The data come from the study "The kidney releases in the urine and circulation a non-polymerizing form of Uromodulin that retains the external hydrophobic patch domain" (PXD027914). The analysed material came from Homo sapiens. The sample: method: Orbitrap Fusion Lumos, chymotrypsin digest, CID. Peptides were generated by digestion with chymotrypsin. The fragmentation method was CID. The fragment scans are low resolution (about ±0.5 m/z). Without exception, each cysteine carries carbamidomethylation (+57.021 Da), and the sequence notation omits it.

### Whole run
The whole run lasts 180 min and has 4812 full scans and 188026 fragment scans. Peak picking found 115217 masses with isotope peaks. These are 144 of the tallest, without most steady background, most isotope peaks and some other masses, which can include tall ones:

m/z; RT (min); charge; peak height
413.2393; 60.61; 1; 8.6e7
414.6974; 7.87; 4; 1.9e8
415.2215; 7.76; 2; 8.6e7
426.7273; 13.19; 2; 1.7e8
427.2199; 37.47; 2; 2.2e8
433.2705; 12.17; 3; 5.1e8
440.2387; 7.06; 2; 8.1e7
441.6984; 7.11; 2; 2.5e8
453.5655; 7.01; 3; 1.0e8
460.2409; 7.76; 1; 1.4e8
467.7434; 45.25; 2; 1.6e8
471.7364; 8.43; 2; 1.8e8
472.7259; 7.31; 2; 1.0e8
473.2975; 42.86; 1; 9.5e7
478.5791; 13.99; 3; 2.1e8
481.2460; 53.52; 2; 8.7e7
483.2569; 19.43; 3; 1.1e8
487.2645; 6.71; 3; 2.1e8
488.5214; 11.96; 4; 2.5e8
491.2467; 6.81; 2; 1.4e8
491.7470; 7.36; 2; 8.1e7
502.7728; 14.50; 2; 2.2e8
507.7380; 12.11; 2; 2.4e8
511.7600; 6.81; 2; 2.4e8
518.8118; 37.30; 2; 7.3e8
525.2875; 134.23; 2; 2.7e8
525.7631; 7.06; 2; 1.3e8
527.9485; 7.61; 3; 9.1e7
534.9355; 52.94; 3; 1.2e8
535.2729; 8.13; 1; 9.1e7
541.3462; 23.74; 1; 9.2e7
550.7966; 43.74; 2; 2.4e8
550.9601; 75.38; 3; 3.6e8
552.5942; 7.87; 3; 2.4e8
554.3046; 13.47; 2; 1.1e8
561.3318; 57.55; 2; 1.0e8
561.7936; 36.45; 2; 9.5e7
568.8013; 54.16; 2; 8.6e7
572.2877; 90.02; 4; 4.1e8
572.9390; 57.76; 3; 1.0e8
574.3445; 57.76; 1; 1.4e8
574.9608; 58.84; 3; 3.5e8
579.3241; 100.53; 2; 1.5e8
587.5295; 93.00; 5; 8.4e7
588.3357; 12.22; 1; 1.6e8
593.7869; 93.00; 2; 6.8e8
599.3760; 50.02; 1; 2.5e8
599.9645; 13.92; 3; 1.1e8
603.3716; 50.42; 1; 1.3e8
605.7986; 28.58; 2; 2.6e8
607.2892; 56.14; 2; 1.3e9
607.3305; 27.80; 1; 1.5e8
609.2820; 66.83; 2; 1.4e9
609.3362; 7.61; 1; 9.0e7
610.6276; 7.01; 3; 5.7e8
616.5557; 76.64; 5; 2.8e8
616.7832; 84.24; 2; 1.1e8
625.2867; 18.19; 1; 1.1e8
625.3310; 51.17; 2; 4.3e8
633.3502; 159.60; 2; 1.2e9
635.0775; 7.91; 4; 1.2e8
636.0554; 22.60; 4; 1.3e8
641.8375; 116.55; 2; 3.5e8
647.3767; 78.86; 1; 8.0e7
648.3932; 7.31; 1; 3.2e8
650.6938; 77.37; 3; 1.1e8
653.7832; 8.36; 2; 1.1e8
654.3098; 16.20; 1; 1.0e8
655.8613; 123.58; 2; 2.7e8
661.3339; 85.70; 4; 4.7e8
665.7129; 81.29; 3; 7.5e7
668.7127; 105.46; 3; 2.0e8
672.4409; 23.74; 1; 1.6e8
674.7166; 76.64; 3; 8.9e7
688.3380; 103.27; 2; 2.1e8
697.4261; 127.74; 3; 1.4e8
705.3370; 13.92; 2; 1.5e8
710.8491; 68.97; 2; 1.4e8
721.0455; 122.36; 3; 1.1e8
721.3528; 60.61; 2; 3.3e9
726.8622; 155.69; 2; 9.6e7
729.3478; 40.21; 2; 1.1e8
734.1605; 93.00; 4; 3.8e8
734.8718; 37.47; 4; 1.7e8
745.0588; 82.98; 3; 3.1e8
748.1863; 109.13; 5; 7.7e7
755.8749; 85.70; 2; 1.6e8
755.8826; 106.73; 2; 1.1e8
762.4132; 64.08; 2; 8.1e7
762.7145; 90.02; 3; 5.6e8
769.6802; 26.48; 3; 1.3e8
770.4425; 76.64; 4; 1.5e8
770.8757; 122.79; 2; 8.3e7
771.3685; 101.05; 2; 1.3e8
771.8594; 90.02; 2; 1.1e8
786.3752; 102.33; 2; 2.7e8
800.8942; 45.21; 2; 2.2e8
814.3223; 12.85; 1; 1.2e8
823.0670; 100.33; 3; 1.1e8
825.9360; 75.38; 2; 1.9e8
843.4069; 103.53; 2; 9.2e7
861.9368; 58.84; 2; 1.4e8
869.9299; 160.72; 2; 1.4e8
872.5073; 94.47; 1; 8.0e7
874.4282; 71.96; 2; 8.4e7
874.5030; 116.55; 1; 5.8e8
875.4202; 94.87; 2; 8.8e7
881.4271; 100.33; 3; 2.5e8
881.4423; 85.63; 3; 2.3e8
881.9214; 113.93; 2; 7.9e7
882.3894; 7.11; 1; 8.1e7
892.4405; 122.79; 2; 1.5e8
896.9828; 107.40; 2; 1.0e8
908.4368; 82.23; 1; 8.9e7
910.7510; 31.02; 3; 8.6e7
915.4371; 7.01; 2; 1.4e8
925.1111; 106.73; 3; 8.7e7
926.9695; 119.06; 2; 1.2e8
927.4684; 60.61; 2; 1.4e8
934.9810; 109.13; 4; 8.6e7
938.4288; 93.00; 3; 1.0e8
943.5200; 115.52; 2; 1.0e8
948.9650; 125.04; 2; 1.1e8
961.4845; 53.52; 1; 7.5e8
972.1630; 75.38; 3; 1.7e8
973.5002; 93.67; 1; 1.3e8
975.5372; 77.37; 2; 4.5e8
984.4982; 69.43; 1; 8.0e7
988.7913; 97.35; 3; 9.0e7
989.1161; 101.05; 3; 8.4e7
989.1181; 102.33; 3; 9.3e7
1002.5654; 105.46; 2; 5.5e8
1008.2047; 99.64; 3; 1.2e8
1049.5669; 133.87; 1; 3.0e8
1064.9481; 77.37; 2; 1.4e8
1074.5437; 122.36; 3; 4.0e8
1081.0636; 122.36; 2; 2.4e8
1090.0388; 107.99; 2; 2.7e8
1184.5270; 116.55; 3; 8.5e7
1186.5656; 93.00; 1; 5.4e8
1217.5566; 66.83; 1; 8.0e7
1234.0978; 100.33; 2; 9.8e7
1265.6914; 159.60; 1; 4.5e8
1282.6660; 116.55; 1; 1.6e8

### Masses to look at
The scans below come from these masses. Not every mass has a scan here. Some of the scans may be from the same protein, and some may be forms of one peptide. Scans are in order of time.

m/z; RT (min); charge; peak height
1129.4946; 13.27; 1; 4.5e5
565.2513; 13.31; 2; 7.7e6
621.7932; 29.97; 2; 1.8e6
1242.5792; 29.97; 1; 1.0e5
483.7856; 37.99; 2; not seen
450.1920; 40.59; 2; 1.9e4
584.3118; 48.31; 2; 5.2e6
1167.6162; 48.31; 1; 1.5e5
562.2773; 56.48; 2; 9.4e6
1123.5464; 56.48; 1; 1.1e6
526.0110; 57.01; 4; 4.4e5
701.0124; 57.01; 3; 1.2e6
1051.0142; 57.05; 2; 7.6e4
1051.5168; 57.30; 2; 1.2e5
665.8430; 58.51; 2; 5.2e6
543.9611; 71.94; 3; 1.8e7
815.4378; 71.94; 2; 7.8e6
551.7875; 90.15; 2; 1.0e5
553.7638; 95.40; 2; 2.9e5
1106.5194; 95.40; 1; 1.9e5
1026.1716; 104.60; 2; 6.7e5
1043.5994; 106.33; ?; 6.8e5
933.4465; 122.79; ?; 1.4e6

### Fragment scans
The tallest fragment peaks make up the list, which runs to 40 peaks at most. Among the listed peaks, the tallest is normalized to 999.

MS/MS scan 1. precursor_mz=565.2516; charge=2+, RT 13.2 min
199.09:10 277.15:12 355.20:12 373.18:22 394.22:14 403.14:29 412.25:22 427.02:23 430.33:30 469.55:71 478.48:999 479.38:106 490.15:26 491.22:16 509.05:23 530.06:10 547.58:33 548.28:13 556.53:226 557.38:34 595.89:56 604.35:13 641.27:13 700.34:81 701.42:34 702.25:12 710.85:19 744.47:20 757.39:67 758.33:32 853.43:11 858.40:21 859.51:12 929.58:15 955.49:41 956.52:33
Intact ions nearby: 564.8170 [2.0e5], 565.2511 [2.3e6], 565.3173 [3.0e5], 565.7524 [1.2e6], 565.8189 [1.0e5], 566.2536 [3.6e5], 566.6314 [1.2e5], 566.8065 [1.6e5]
Shortlist:
1. SSPTGPLSSCH, secure, 99%
From: IgGFc-binding protein (FCGBP, Q9Y6R7)
Fragment matches:
199.09 10 ?
277.15 12 ?
355.20 12 b(4)-H2O
373.18 22 b(4)
394.22 14 ?
403.14 29 y(3)
412.25 22 b(5)-H2O
427.02 23 ?
430.33 30 b(5)
469.55 71 ?
478.48 999 y(9)²⁺
479.38 106 ?
490.15 26 y(4)
491.22 16 ?
509.05 23 ?
530.06 10 ?
547.58 33 ?
548.28 13 ?
556.53 226 precursor-H2O²⁺
557.38 34 ?
595.89 56 ?
604.35 13 ?
641.27 13 ?
700.34 81 y(6)
701.42 34 y(6)+i
702.25 12 ?
710.85 19 ?
744.47 20 ?
757.39 67 y(7)
758.33 32 y(7)+i
853.43 11 ?
858.40 21 y(8)
859.51 12 y(8)+i
929.58 15 ?
955.49 41 y(9)
956.52 33 ?

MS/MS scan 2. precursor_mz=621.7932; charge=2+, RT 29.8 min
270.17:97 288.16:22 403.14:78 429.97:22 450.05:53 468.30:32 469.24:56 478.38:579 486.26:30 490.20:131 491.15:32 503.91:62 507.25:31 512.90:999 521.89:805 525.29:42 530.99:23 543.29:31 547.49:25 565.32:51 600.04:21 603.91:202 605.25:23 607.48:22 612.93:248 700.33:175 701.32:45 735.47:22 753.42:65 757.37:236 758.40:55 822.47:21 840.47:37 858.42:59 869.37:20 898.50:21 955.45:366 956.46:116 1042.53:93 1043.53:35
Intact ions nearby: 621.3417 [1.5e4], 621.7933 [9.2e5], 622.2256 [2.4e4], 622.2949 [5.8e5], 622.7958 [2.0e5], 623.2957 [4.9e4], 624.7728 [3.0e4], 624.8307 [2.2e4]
Against scan 1, the neutral mass is about 113.08 Da heavier. Shared peaks include that scan's y(3), y(4), y(6), y(7), y(8), y(9) and y(9)²⁺. Moved by the same mass: that scan's b(4) to 486.26 (b(5) here), b(5) to 543.29 (b(6) here).
Shortlist:
1. LSSPTGPLSSCH, secure, 99%
From: IgGFc-binding protein (FCGBP, Q9Y6R7)
Fragment matches:
270.17 97 b(3)-H2O
288.16 22 b(3)
403.14 78 y(3)
429.97 22 ?
450.05 53 ?
468.30 32 b(5)-H2O
469.24 56 ?
478.38 579 y(9)²⁺
486.26 30 b(5)
490.20 131 y(4)
491.15 32 y(4)+i
503.91 62 ?
507.25 31 ?
512.90 999 y(10)-H2O²⁺
521.89 805 y(10)²⁺
525.29 42 b(6)-H2O
530.99 23 ?
543.29 31 b(6)
547.49 25 ?
565.32 51 y(11)²⁺
600.04 21 ?
603.91 202 ?
605.25 23 ?
607.48 22 ?
612.93 248 precursor-H2O²⁺
700.33 175 y(6)
701.32 45 y(6)+i
735.47 22 b(8)-H2O
753.42 65 b(8)
757.37 236 y(7)
758.40 55 y(7)+i
822.47 21 b(9)-H2O
840.47 37 ?
858.42 59 y(8)
869.37 20 ?
898.50 21 ?
955.45 366 y(9)
956.46 116 y(9)+i
1042.53 93 y(10)
1043.53 35 y(10)+i

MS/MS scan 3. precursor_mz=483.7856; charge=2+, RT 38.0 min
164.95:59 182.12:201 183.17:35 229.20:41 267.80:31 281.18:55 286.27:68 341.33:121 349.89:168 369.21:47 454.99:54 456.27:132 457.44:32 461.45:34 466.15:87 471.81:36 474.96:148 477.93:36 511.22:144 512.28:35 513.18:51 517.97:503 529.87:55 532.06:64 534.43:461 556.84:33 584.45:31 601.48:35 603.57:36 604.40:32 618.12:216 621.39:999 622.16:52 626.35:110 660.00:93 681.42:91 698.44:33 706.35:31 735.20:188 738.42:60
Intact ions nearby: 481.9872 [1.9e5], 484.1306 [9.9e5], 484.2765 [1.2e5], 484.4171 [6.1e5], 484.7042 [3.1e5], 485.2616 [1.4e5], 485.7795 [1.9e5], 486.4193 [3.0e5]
Shortlist:
1. KLVDPQGPL, secure, 99%
From: IgGFc-binding protein (FCGBP, Q9Y6R7)
Fragment matches:
164.95 59 ?
182.12 201 ?
183.17 35 ?
229.20 41 y(2)
267.80 31 ?
281.18 55 ?
286.27 68 y(3)
341.33 121 b(3)
349.89 168 ?
369.21 47 ?
454.99 54 ?
456.27 132 b(4)
457.44 32 b(4)+i
461.45 34 ?
466.15 87 ?
471.81 36 ?
474.96 148 precursor-H2O²⁺
477.93 36 ?
511.22 144 y(5)
512.28 35 y(5)+i
513.18 51 ?
517.97 503 ?
529.87 55 ?
532.06 64 ?
534.43 461 ?
556.84 33 ?
584.45 31 ?
601.48 35 ?
603.57 36 ?
604.40 32 ?
618.12 216 ?
621.39 999 ?
622.16 52 ?
626.35 110 y(6)
660.00 93 ?
681.42 91 b(6)
698.44 33 ?
706.35 31 ?
735.20 188 ?
738.42 60 b(7)

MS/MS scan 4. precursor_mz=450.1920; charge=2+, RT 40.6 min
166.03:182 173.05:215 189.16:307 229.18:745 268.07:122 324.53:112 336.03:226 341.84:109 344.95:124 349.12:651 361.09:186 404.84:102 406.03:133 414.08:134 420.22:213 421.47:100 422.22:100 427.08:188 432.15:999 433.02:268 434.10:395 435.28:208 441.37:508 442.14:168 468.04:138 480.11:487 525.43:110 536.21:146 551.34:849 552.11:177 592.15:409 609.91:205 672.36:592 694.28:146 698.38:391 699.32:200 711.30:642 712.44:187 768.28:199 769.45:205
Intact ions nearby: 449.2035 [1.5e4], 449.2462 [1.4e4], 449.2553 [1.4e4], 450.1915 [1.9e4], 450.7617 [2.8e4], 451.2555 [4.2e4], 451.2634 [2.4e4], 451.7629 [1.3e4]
Shortlist:
1. YQQMCGL, secure, 98%
From: IgGFc-binding protein (FCGBP, Q9Y6R7)
Fragment matches:
166.03 182 ?
173.05 215 ?
189.16 307 y(2)
229.18 745 ?
268.07 122 ?
324.53 112 ?
336.03 226 ?
341.84 109 ?
344.95 124 ?
349.12 651 y(3)
361.09 186 ?
404.84 102 ?
406.03 133 ?
414.08 134 ?
420.22 213 b(3)
421.47 100 ?
422.22 100 ?
427.08 188 ?
432.15 999 ?
433.02 268 ?
434.10 395 ?
435.28 208 ?
441.37 508 precursor-H2O²⁺
442.14 168 ?
468.04 138 ?
480.11 487 y(4)
525.43 110 ?
536.21 146 ?
551.34 849 b(4)
552.11 177 ?
592.15 409 ?
609.91 205 ?
672.36 592 ?
694.28 146 b(5)-NH3
698.38 391 ?
699.32 200 ?
711.30 642 b(5)
712.44 187 b(5)+i
768.28 199 b(6)
769.45 205 ?

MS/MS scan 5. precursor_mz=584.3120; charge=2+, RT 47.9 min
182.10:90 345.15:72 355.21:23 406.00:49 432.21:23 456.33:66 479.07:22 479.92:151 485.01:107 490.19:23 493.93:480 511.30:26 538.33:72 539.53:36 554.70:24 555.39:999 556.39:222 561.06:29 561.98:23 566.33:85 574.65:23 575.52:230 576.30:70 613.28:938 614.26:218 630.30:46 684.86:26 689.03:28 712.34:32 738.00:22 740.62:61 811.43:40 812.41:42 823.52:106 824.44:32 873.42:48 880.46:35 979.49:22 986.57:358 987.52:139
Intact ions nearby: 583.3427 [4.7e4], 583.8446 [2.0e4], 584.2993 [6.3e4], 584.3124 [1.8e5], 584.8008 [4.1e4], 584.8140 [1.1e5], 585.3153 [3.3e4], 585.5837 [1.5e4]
Shortlist:
1. VRVTVPGNYY, secure, 99%
From: IgGFc-binding protein (FCGBP, Q9Y6R7)
Fragment matches:
182.10 90 y(1)
345.15 72 y(2)
355.21 23 ?
406.00 49 ?
432.21 23 ?
456.33 66 b(4)
479.07 22 ?
479.92 151 ?
485.01 107 b(9)-H2O²⁺
490.19 23 ?
493.93 480 b(9)²⁺
511.30 26 ?
538.33 72 b(5)-NH3
539.53 36 ?
554.70 24 ?
555.39 999 b(5)
556.39 222 b(5)+i
561.06 29 ?
561.98 23 ?
566.33 85 ?
574.65 23 ?
575.52 230 precursor-H2O²⁺
576.30 70 ?
613.28 938 y(5)
614.26 218 y(5)+i
630.30 46 ?
684.86 26 ?
689.03 28 ?
712.34 32 y(6)
738.00 22 ?
740.62 61 ?
811.43 40 ?
812.41 42 ?
823.52 106 b(8)
824.44 32 b(8)+i
873.42 48 ?
880.46 35 ?
979.49 22 ?
986.57 358 b(9)
987.52 139 b(9)+i

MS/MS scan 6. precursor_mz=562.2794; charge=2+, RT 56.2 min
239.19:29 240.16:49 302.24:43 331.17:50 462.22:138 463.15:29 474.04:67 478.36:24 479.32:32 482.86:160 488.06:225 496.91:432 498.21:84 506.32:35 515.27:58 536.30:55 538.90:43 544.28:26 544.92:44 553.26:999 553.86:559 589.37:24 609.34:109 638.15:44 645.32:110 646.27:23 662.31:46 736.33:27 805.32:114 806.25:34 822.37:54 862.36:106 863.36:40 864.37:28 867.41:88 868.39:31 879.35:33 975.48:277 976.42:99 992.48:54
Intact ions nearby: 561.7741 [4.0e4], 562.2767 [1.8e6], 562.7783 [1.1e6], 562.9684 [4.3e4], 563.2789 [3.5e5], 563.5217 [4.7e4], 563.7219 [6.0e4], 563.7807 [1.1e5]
Shortlist:
1. QKEEFCGLL, secure, 99%
From: IgGFc-binding protein (FCGBP, Q9Y6R7)
Fragment matches:
239.19 29 b(2)-H2O
240.16 49 b(2)-NH3
302.24 43 y(3)
331.17 50 ?
462.22 138 y(4)
463.15 29 y(4)+i
474.04 67 ?
478.36 24 ?
479.32 32 ?
482.86 160 ?
488.06 225 ?
496.91 432 b(8)²⁺
498.21 84 b(4)-NH3
506.32 35 ?
515.27 58 b(4)
536.30 55 ?
538.90 43 ?
544.28 26 ?
544.92 44 ?
553.26 999 precursor-H2O²⁺
553.86 559 ?
589.37 24 ?
609.34 109 y(5)
638.15 44 ?
645.32 110 b(5)-NH3
646.27 23 b(5)-NH3+i
662.31 46 b(5)
736.33 27 ?
805.32 114 b(6)-NH3
806.25 34 b(6)-NH3+i
822.37 54 b(6)
862.36 106 b(7)-NH3
863.36 40 b(7)-NH3+i
864.37 28 ?
867.41 88 y(7)
868.39 31 y(7)+i
879.35 33 b(7)
975.48 277 b(8)-NH3
976.42 99 b(8)-NH3+i
992.48 54 b(8)

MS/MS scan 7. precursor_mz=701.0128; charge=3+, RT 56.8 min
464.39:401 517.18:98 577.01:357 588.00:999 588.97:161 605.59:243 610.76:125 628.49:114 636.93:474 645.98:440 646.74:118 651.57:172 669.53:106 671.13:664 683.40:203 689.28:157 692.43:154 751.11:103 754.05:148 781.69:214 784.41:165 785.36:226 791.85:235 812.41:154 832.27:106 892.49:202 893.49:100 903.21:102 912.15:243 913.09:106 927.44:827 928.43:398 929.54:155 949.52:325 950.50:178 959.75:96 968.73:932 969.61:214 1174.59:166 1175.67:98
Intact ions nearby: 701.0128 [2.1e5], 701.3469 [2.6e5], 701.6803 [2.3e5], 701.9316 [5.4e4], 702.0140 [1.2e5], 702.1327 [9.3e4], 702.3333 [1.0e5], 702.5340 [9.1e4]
Shortlist:
1. SSCHKLVDPQGPLKDCIF, probable, 90%
From: IgGFc-binding protein (FCGBP, Q9Y6R7)
Fragment matches:
464.39 401 b(8)²⁺
517.18 98 ?
577.01 357 b(10)²⁺
588.00 999 y(10)²⁺
588.97 161 ?
605.59 243 b(11)²⁺
610.76 125 ?
628.49 114 ?
636.93 474 ?
645.98 440 ?
646.74 118 ?
651.57 172 ?
669.53 106 ?
671.13 664 ?
683.40 203 ?
689.28 157 ?
692.43 154 ?
751.11 103 ?
754.05 148 ?
781.69 214 ?
784.41 165 a(7)
785.36 226 ?
791.85 235 ?
812.41 154 b(7)
832.27 106 b(15)²⁺
892.49 202 y(7)
893.49 100 y(7)+i
903.21 102 ?
912.15 243 b(16)²⁺
913.09 106 ?
927.44 827 b(8)
928.43 398 b(8)+i
929.54 155 ?
949.52 325 y(8)
950.50 178 y(8)+i
959.75 96 ?
968.73 932 b(17)²⁺
969.61 214 ?
1174.59 166 y(10)
1175.67 98 y(10)+i

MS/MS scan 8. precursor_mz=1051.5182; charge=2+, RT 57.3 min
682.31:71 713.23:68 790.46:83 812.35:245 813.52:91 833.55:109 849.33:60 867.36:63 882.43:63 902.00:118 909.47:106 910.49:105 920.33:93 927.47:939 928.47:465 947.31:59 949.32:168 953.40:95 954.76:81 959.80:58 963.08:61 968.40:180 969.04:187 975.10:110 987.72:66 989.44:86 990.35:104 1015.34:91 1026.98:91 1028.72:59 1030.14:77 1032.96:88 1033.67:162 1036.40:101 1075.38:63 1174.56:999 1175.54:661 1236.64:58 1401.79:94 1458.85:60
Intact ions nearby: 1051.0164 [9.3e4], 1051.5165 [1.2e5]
Shortlist:
1. SSCHKLVDPQGPLKDCIF with an M+1 precursor, probable, 90%
From: IgGFc-binding protein (FCGBP, Q9Y6R7)
Fragment matches:
682.31 71 y(5)
713.23 68 b(6)
790.46 83 ?
812.35 245 b(7)
813.52 91 b(7)+i
833.55 109 ?
849.33 60 ?
867.36 63 ?
882.43 63 ?
902.00 118 ?
909.47 106 b(8)-H2O
910.49 105 ?
920.33 93 ?
927.47 939 b(8)
928.47 465 b(8)+i
947.31 59 ?
949.32 168 y(8)
953.40 95 ?
954.76 81 ?
959.80 58 ?
963.08 61 ?
968.40 180 b(17)²⁺
969.04 187 ?
975.10 110 ?
987.72 66 ?
989.44 86 ?
990.35 104 ?
1015.34 91 ?
1026.98 91 ?
1028.72 59 ?
1030.14 77 ?
1032.96 88 ?
1033.67 162 ?
1036.40 101 ?
1075.38 63 ?
1174.56 999 y(10)
1175.54 661 y(10)+i
1236.64 58 ?
1401.79 94 b(13)-H2O
1458.85 60 ?

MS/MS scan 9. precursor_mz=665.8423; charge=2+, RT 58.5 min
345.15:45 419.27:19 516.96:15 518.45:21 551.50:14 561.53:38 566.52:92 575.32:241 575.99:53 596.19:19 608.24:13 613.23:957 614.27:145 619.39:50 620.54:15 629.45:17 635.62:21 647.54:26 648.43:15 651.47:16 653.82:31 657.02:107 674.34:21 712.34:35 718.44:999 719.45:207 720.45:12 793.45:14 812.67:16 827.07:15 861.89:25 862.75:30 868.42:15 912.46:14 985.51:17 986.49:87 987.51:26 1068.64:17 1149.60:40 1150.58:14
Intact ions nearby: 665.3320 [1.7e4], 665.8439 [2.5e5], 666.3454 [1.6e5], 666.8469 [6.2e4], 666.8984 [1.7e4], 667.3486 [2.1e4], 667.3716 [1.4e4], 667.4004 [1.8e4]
Relative to scan 5, this peptide measures about 163.06 Da heavier. Shared peaks include that scan's y(2), y(5) and y(6). Shifted by that mass: scan 5's b(4) to 619.39 (b(5) here), b(5) to 718.44 (b(6) here), b(8) to 986.49 (b(9) here).
Shortlist:
1. YVRVTVPGNYY, secure, 99%
From: IgGFc-binding protein (FCGBP, Q9Y6R7)
Fragment matches:
345.15 45 y(2)
419.27 19 ?
516.96 15 ?
518.45 21 b(4)
551.50 14 ?
561.53 38 ?
566.52 92 b(10)-H2O²⁺
575.32 241 b(10)²⁺ or y(10)-H2O²⁺
575.99 53 ?
596.19 19 ?
608.24 13 ?
613.23 957 y(5)
614.27 145 y(5)+i
619.39 50 b(5)
620.54 15 b(5)+i
629.45 17 ?
635.62 21 ?
647.54 26 ?
648.43 15 ?
651.47 16 ?
653.82 31 ?
657.02 107 precursor-H2O²⁺
674.34 21 ?
712.34 35 y(6)
718.44 999 b(6)
719.45 207 b(6)+i
720.45 12 ?
793.45 14 ?
812.67 16 ?
827.07 15 ?
861.89 25 ?
862.75 30 ?
868.42 15 ?
912.46 14 ?
985.51 17 ?
986.49 87 b(9)
987.51 26 b(9)+i
1068.64 17 ?
1149.60 40 ?
1150.58 14 ?

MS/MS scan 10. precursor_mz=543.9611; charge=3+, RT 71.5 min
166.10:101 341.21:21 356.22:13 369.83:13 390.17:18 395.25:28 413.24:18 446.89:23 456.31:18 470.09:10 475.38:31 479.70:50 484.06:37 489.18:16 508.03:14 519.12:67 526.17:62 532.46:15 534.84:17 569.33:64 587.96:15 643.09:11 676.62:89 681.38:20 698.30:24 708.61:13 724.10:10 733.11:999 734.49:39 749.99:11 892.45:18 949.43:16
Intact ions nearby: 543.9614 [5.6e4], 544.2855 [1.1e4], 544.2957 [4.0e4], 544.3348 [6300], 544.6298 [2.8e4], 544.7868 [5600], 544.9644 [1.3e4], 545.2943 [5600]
Relative to scan 7, the neutral mass is about 471.16 Da lighter. The peaks in common include that scan's y(7) and y(8). Shifted by that mass, divided by the ion's charge: scan 7's b(7) to 341.21 (b(3) here), b(8) to 456.31 (b(4) here), b(16)²⁺ to 676.62 (b(12)²⁺ here), b(17)²⁺ to 733.11 (b(13)²⁺ here).
Shortlist:
1. KLVDPQGPLKDCIF, probable, 90%
From: IgGFc-binding protein (FCGBP, Q9Y6R7)
Fragment matches:
166.10 101 y(1)
341.21 21 b(3)
356.22 13 ?
369.83 13 ?
390.17 18 ?
395.25 28 ?
413.24 18 ?
446.89 23 y(7)²⁺
456.31 18 b(4)
470.09 10 ?
475.38 31 y(8)²⁺
479.70 50 ?
484.06 37 ?
489.18 16 ?
508.03 14 ?
519.12 67 ?
526.17 62 ?
532.46 15 ?
534.84 17 ?
569.33 64 ?
587.96 15 ?
643.09 11 ?
676.62 89 b(12)²⁺
681.38 20 b(6)
698.30 24 ?
708.61 13 ?
724.10 10 ?
733.11 999 b(13)²⁺
734.49 39 ?
749.99 11 ?
892.45 18 y(7)
949.43 16 y(8)

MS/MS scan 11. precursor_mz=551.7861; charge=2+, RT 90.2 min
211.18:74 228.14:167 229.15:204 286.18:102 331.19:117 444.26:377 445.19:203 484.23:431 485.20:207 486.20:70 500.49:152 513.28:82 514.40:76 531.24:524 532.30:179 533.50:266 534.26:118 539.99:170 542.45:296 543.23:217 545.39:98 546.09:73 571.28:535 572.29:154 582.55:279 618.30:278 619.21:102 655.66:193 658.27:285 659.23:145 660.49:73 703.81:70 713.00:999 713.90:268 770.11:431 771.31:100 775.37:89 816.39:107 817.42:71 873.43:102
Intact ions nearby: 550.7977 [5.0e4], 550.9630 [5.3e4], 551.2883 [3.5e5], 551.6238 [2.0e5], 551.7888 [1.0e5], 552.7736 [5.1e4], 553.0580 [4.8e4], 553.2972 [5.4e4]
Shortlist:
1. CGLLSSPTGPL with an M+1 precursor, secure, 99%
From: IgGFc-binding protein (FCGBP, Q9Y6R7)
Fragment matches:
211.18 74 y(2)-H2O
228.14 167 ?
229.15 204 y(2)
286.18 102 y(3)
331.19 117 b(3)
444.26 377 b(4)
445.19 203 ?
484.23 431 y(5)
485.20 207 ?
486.20 70 ?
500.49 152 ?
513.28 82 b(5)-H2O
514.40 76 ?
531.24 524 b(5)
532.30 179 b(5)+i
533.50 266 ?
534.26 118 ?
539.99 170 ?
542.45 296 precursor-H2O²⁺
543.23 217 ?
545.39 98 ?
546.09 73 ?
571.28 535 y(6)
572.29 154 y(6)+i
582.55 279 ?
618.30 278 b(6)
619.21 102 b(6)+i
655.66 193 ?
658.27 285 y(7)
659.23 145 y(7)+i
660.49 73 ?
703.81 70 ?
713.00 999 ?
713.90 268 ?
770.11 431 ?
771.31 100 ?
775.37 89 ?
816.39 107 b(8)
817.42 71 b(8)+i
873.43 102 b(9)

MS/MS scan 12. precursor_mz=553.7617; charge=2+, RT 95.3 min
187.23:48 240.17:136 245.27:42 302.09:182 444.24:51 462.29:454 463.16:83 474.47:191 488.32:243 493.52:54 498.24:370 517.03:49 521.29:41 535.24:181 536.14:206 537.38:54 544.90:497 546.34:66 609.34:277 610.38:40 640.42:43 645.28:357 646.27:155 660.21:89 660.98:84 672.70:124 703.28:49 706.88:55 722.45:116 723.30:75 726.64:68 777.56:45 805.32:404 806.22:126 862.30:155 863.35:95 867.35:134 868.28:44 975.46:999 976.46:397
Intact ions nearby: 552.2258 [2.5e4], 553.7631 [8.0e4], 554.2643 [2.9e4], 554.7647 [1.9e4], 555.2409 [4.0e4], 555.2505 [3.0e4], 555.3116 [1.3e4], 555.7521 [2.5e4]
Compared with scan 6, the neutral mass is about 17.04 Da lighter. The peaks in common include scan 6's y(3), y(4), y(5) and y(7). Moved by the same mass: scan 6's b(4) to 498.24, b(5) to 645.28, b(6) to 805.32, b(7) to 862.30, b(8) to 975.46.
Shortlist:
1. (pyro)-QKEEFCGLL, secure, 99%
From: IgGFc-binding protein (FCGBP, Q9Y6R7)
Fragment matches:
187.23 48 ?
240.17 136 b(2)
245.27 42 y(2)
302.09 182 y(3)
444.24 51 y(4)-H2O
462.29 454 y(4)
463.16 83 y(4)+i
474.47 191 ?
488.32 243 b(8)²⁺
493.52 54 ?
498.24 370 b(4)
517.03 49 ?
521.29 41 ?
535.24 181 ?
536.14 206 ?
537.38 54 ?
544.90 497 precursor-H2O²⁺
546.34 66 ?
609.34 277 y(5)
610.38 40 y(5)+i
640.42 43 ?
645.28 357 b(5)
646.27 155 b(5)+i
660.21 89 ?
660.98 84 ?
672.70 124 ?
703.28 49 ?
706.88 55 ?
722.45 116 ?
723.30 75 ?
726.64 68 ?
777.56 45 ?
805.32 404 b(6)
806.22 126 b(6)+i
862.30 155 b(7)
863.35 95 b(7)+i
867.35 134 y(7)
868.28 44 y(7)+i
975.46 999 b(8)
976.46 397 b(8)+i

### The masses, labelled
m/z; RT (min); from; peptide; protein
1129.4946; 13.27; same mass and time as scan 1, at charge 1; SSPTGPLSSCH; FCGBP
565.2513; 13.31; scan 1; SSPTGPLSSCH; FCGBP
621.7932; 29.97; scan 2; LSSPTGPLSSCH; FCGBP
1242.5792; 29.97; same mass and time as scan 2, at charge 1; LSSPTGPLSSCH; FCGBP
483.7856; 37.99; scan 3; KLVDPQGPL; FCGBP
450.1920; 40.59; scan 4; YQQMCGL; FCGBP
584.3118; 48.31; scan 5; VRVTVPGNYY; FCGBP
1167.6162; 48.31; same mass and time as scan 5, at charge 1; VRVTVPGNYY; FCGBP
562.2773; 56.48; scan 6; QKEEFCGLL; FCGBP
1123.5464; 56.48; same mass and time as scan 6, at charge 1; QKEEFCGLL; FCGBP
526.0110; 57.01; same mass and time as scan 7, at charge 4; SSCHKLVDPQGPLKDCIF; FCGBP
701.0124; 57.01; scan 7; SSCHKLVDPQGPLKDCIF; FCGBP
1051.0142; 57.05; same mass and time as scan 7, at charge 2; SSCHKLVDPQGPLKDCIF; FCGBP
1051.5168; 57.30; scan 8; SSCHKLVDPQGPLKDCIF with an M+1 precursor; FCGBP
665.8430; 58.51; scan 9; YVRVTVPGNYY; FCGBP
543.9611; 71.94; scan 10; KLVDPQGPLKDCIF; FCGBP
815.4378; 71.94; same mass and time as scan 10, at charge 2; KLVDPQGPLKDCIF; FCGBP
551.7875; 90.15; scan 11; CGLLSSPTGPL with an M+1 precursor; FCGBP
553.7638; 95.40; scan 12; (pyro)-QKEEFCGLL; FCGBP
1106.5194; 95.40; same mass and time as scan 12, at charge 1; (pyro)-QKEEFCGLL; FCGBP
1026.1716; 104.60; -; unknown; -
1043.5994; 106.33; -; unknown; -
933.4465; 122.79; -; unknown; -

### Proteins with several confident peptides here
- Scans 1, 2, 3, 4, 5, 6, 7, 8, 9, 10, 11 and 12: 10 peptides of IgGFc-binding protein (FCGBP, Q9Y6R7). These scans cover residues 1373-1389 and 1456-1489 of its 5405 residues.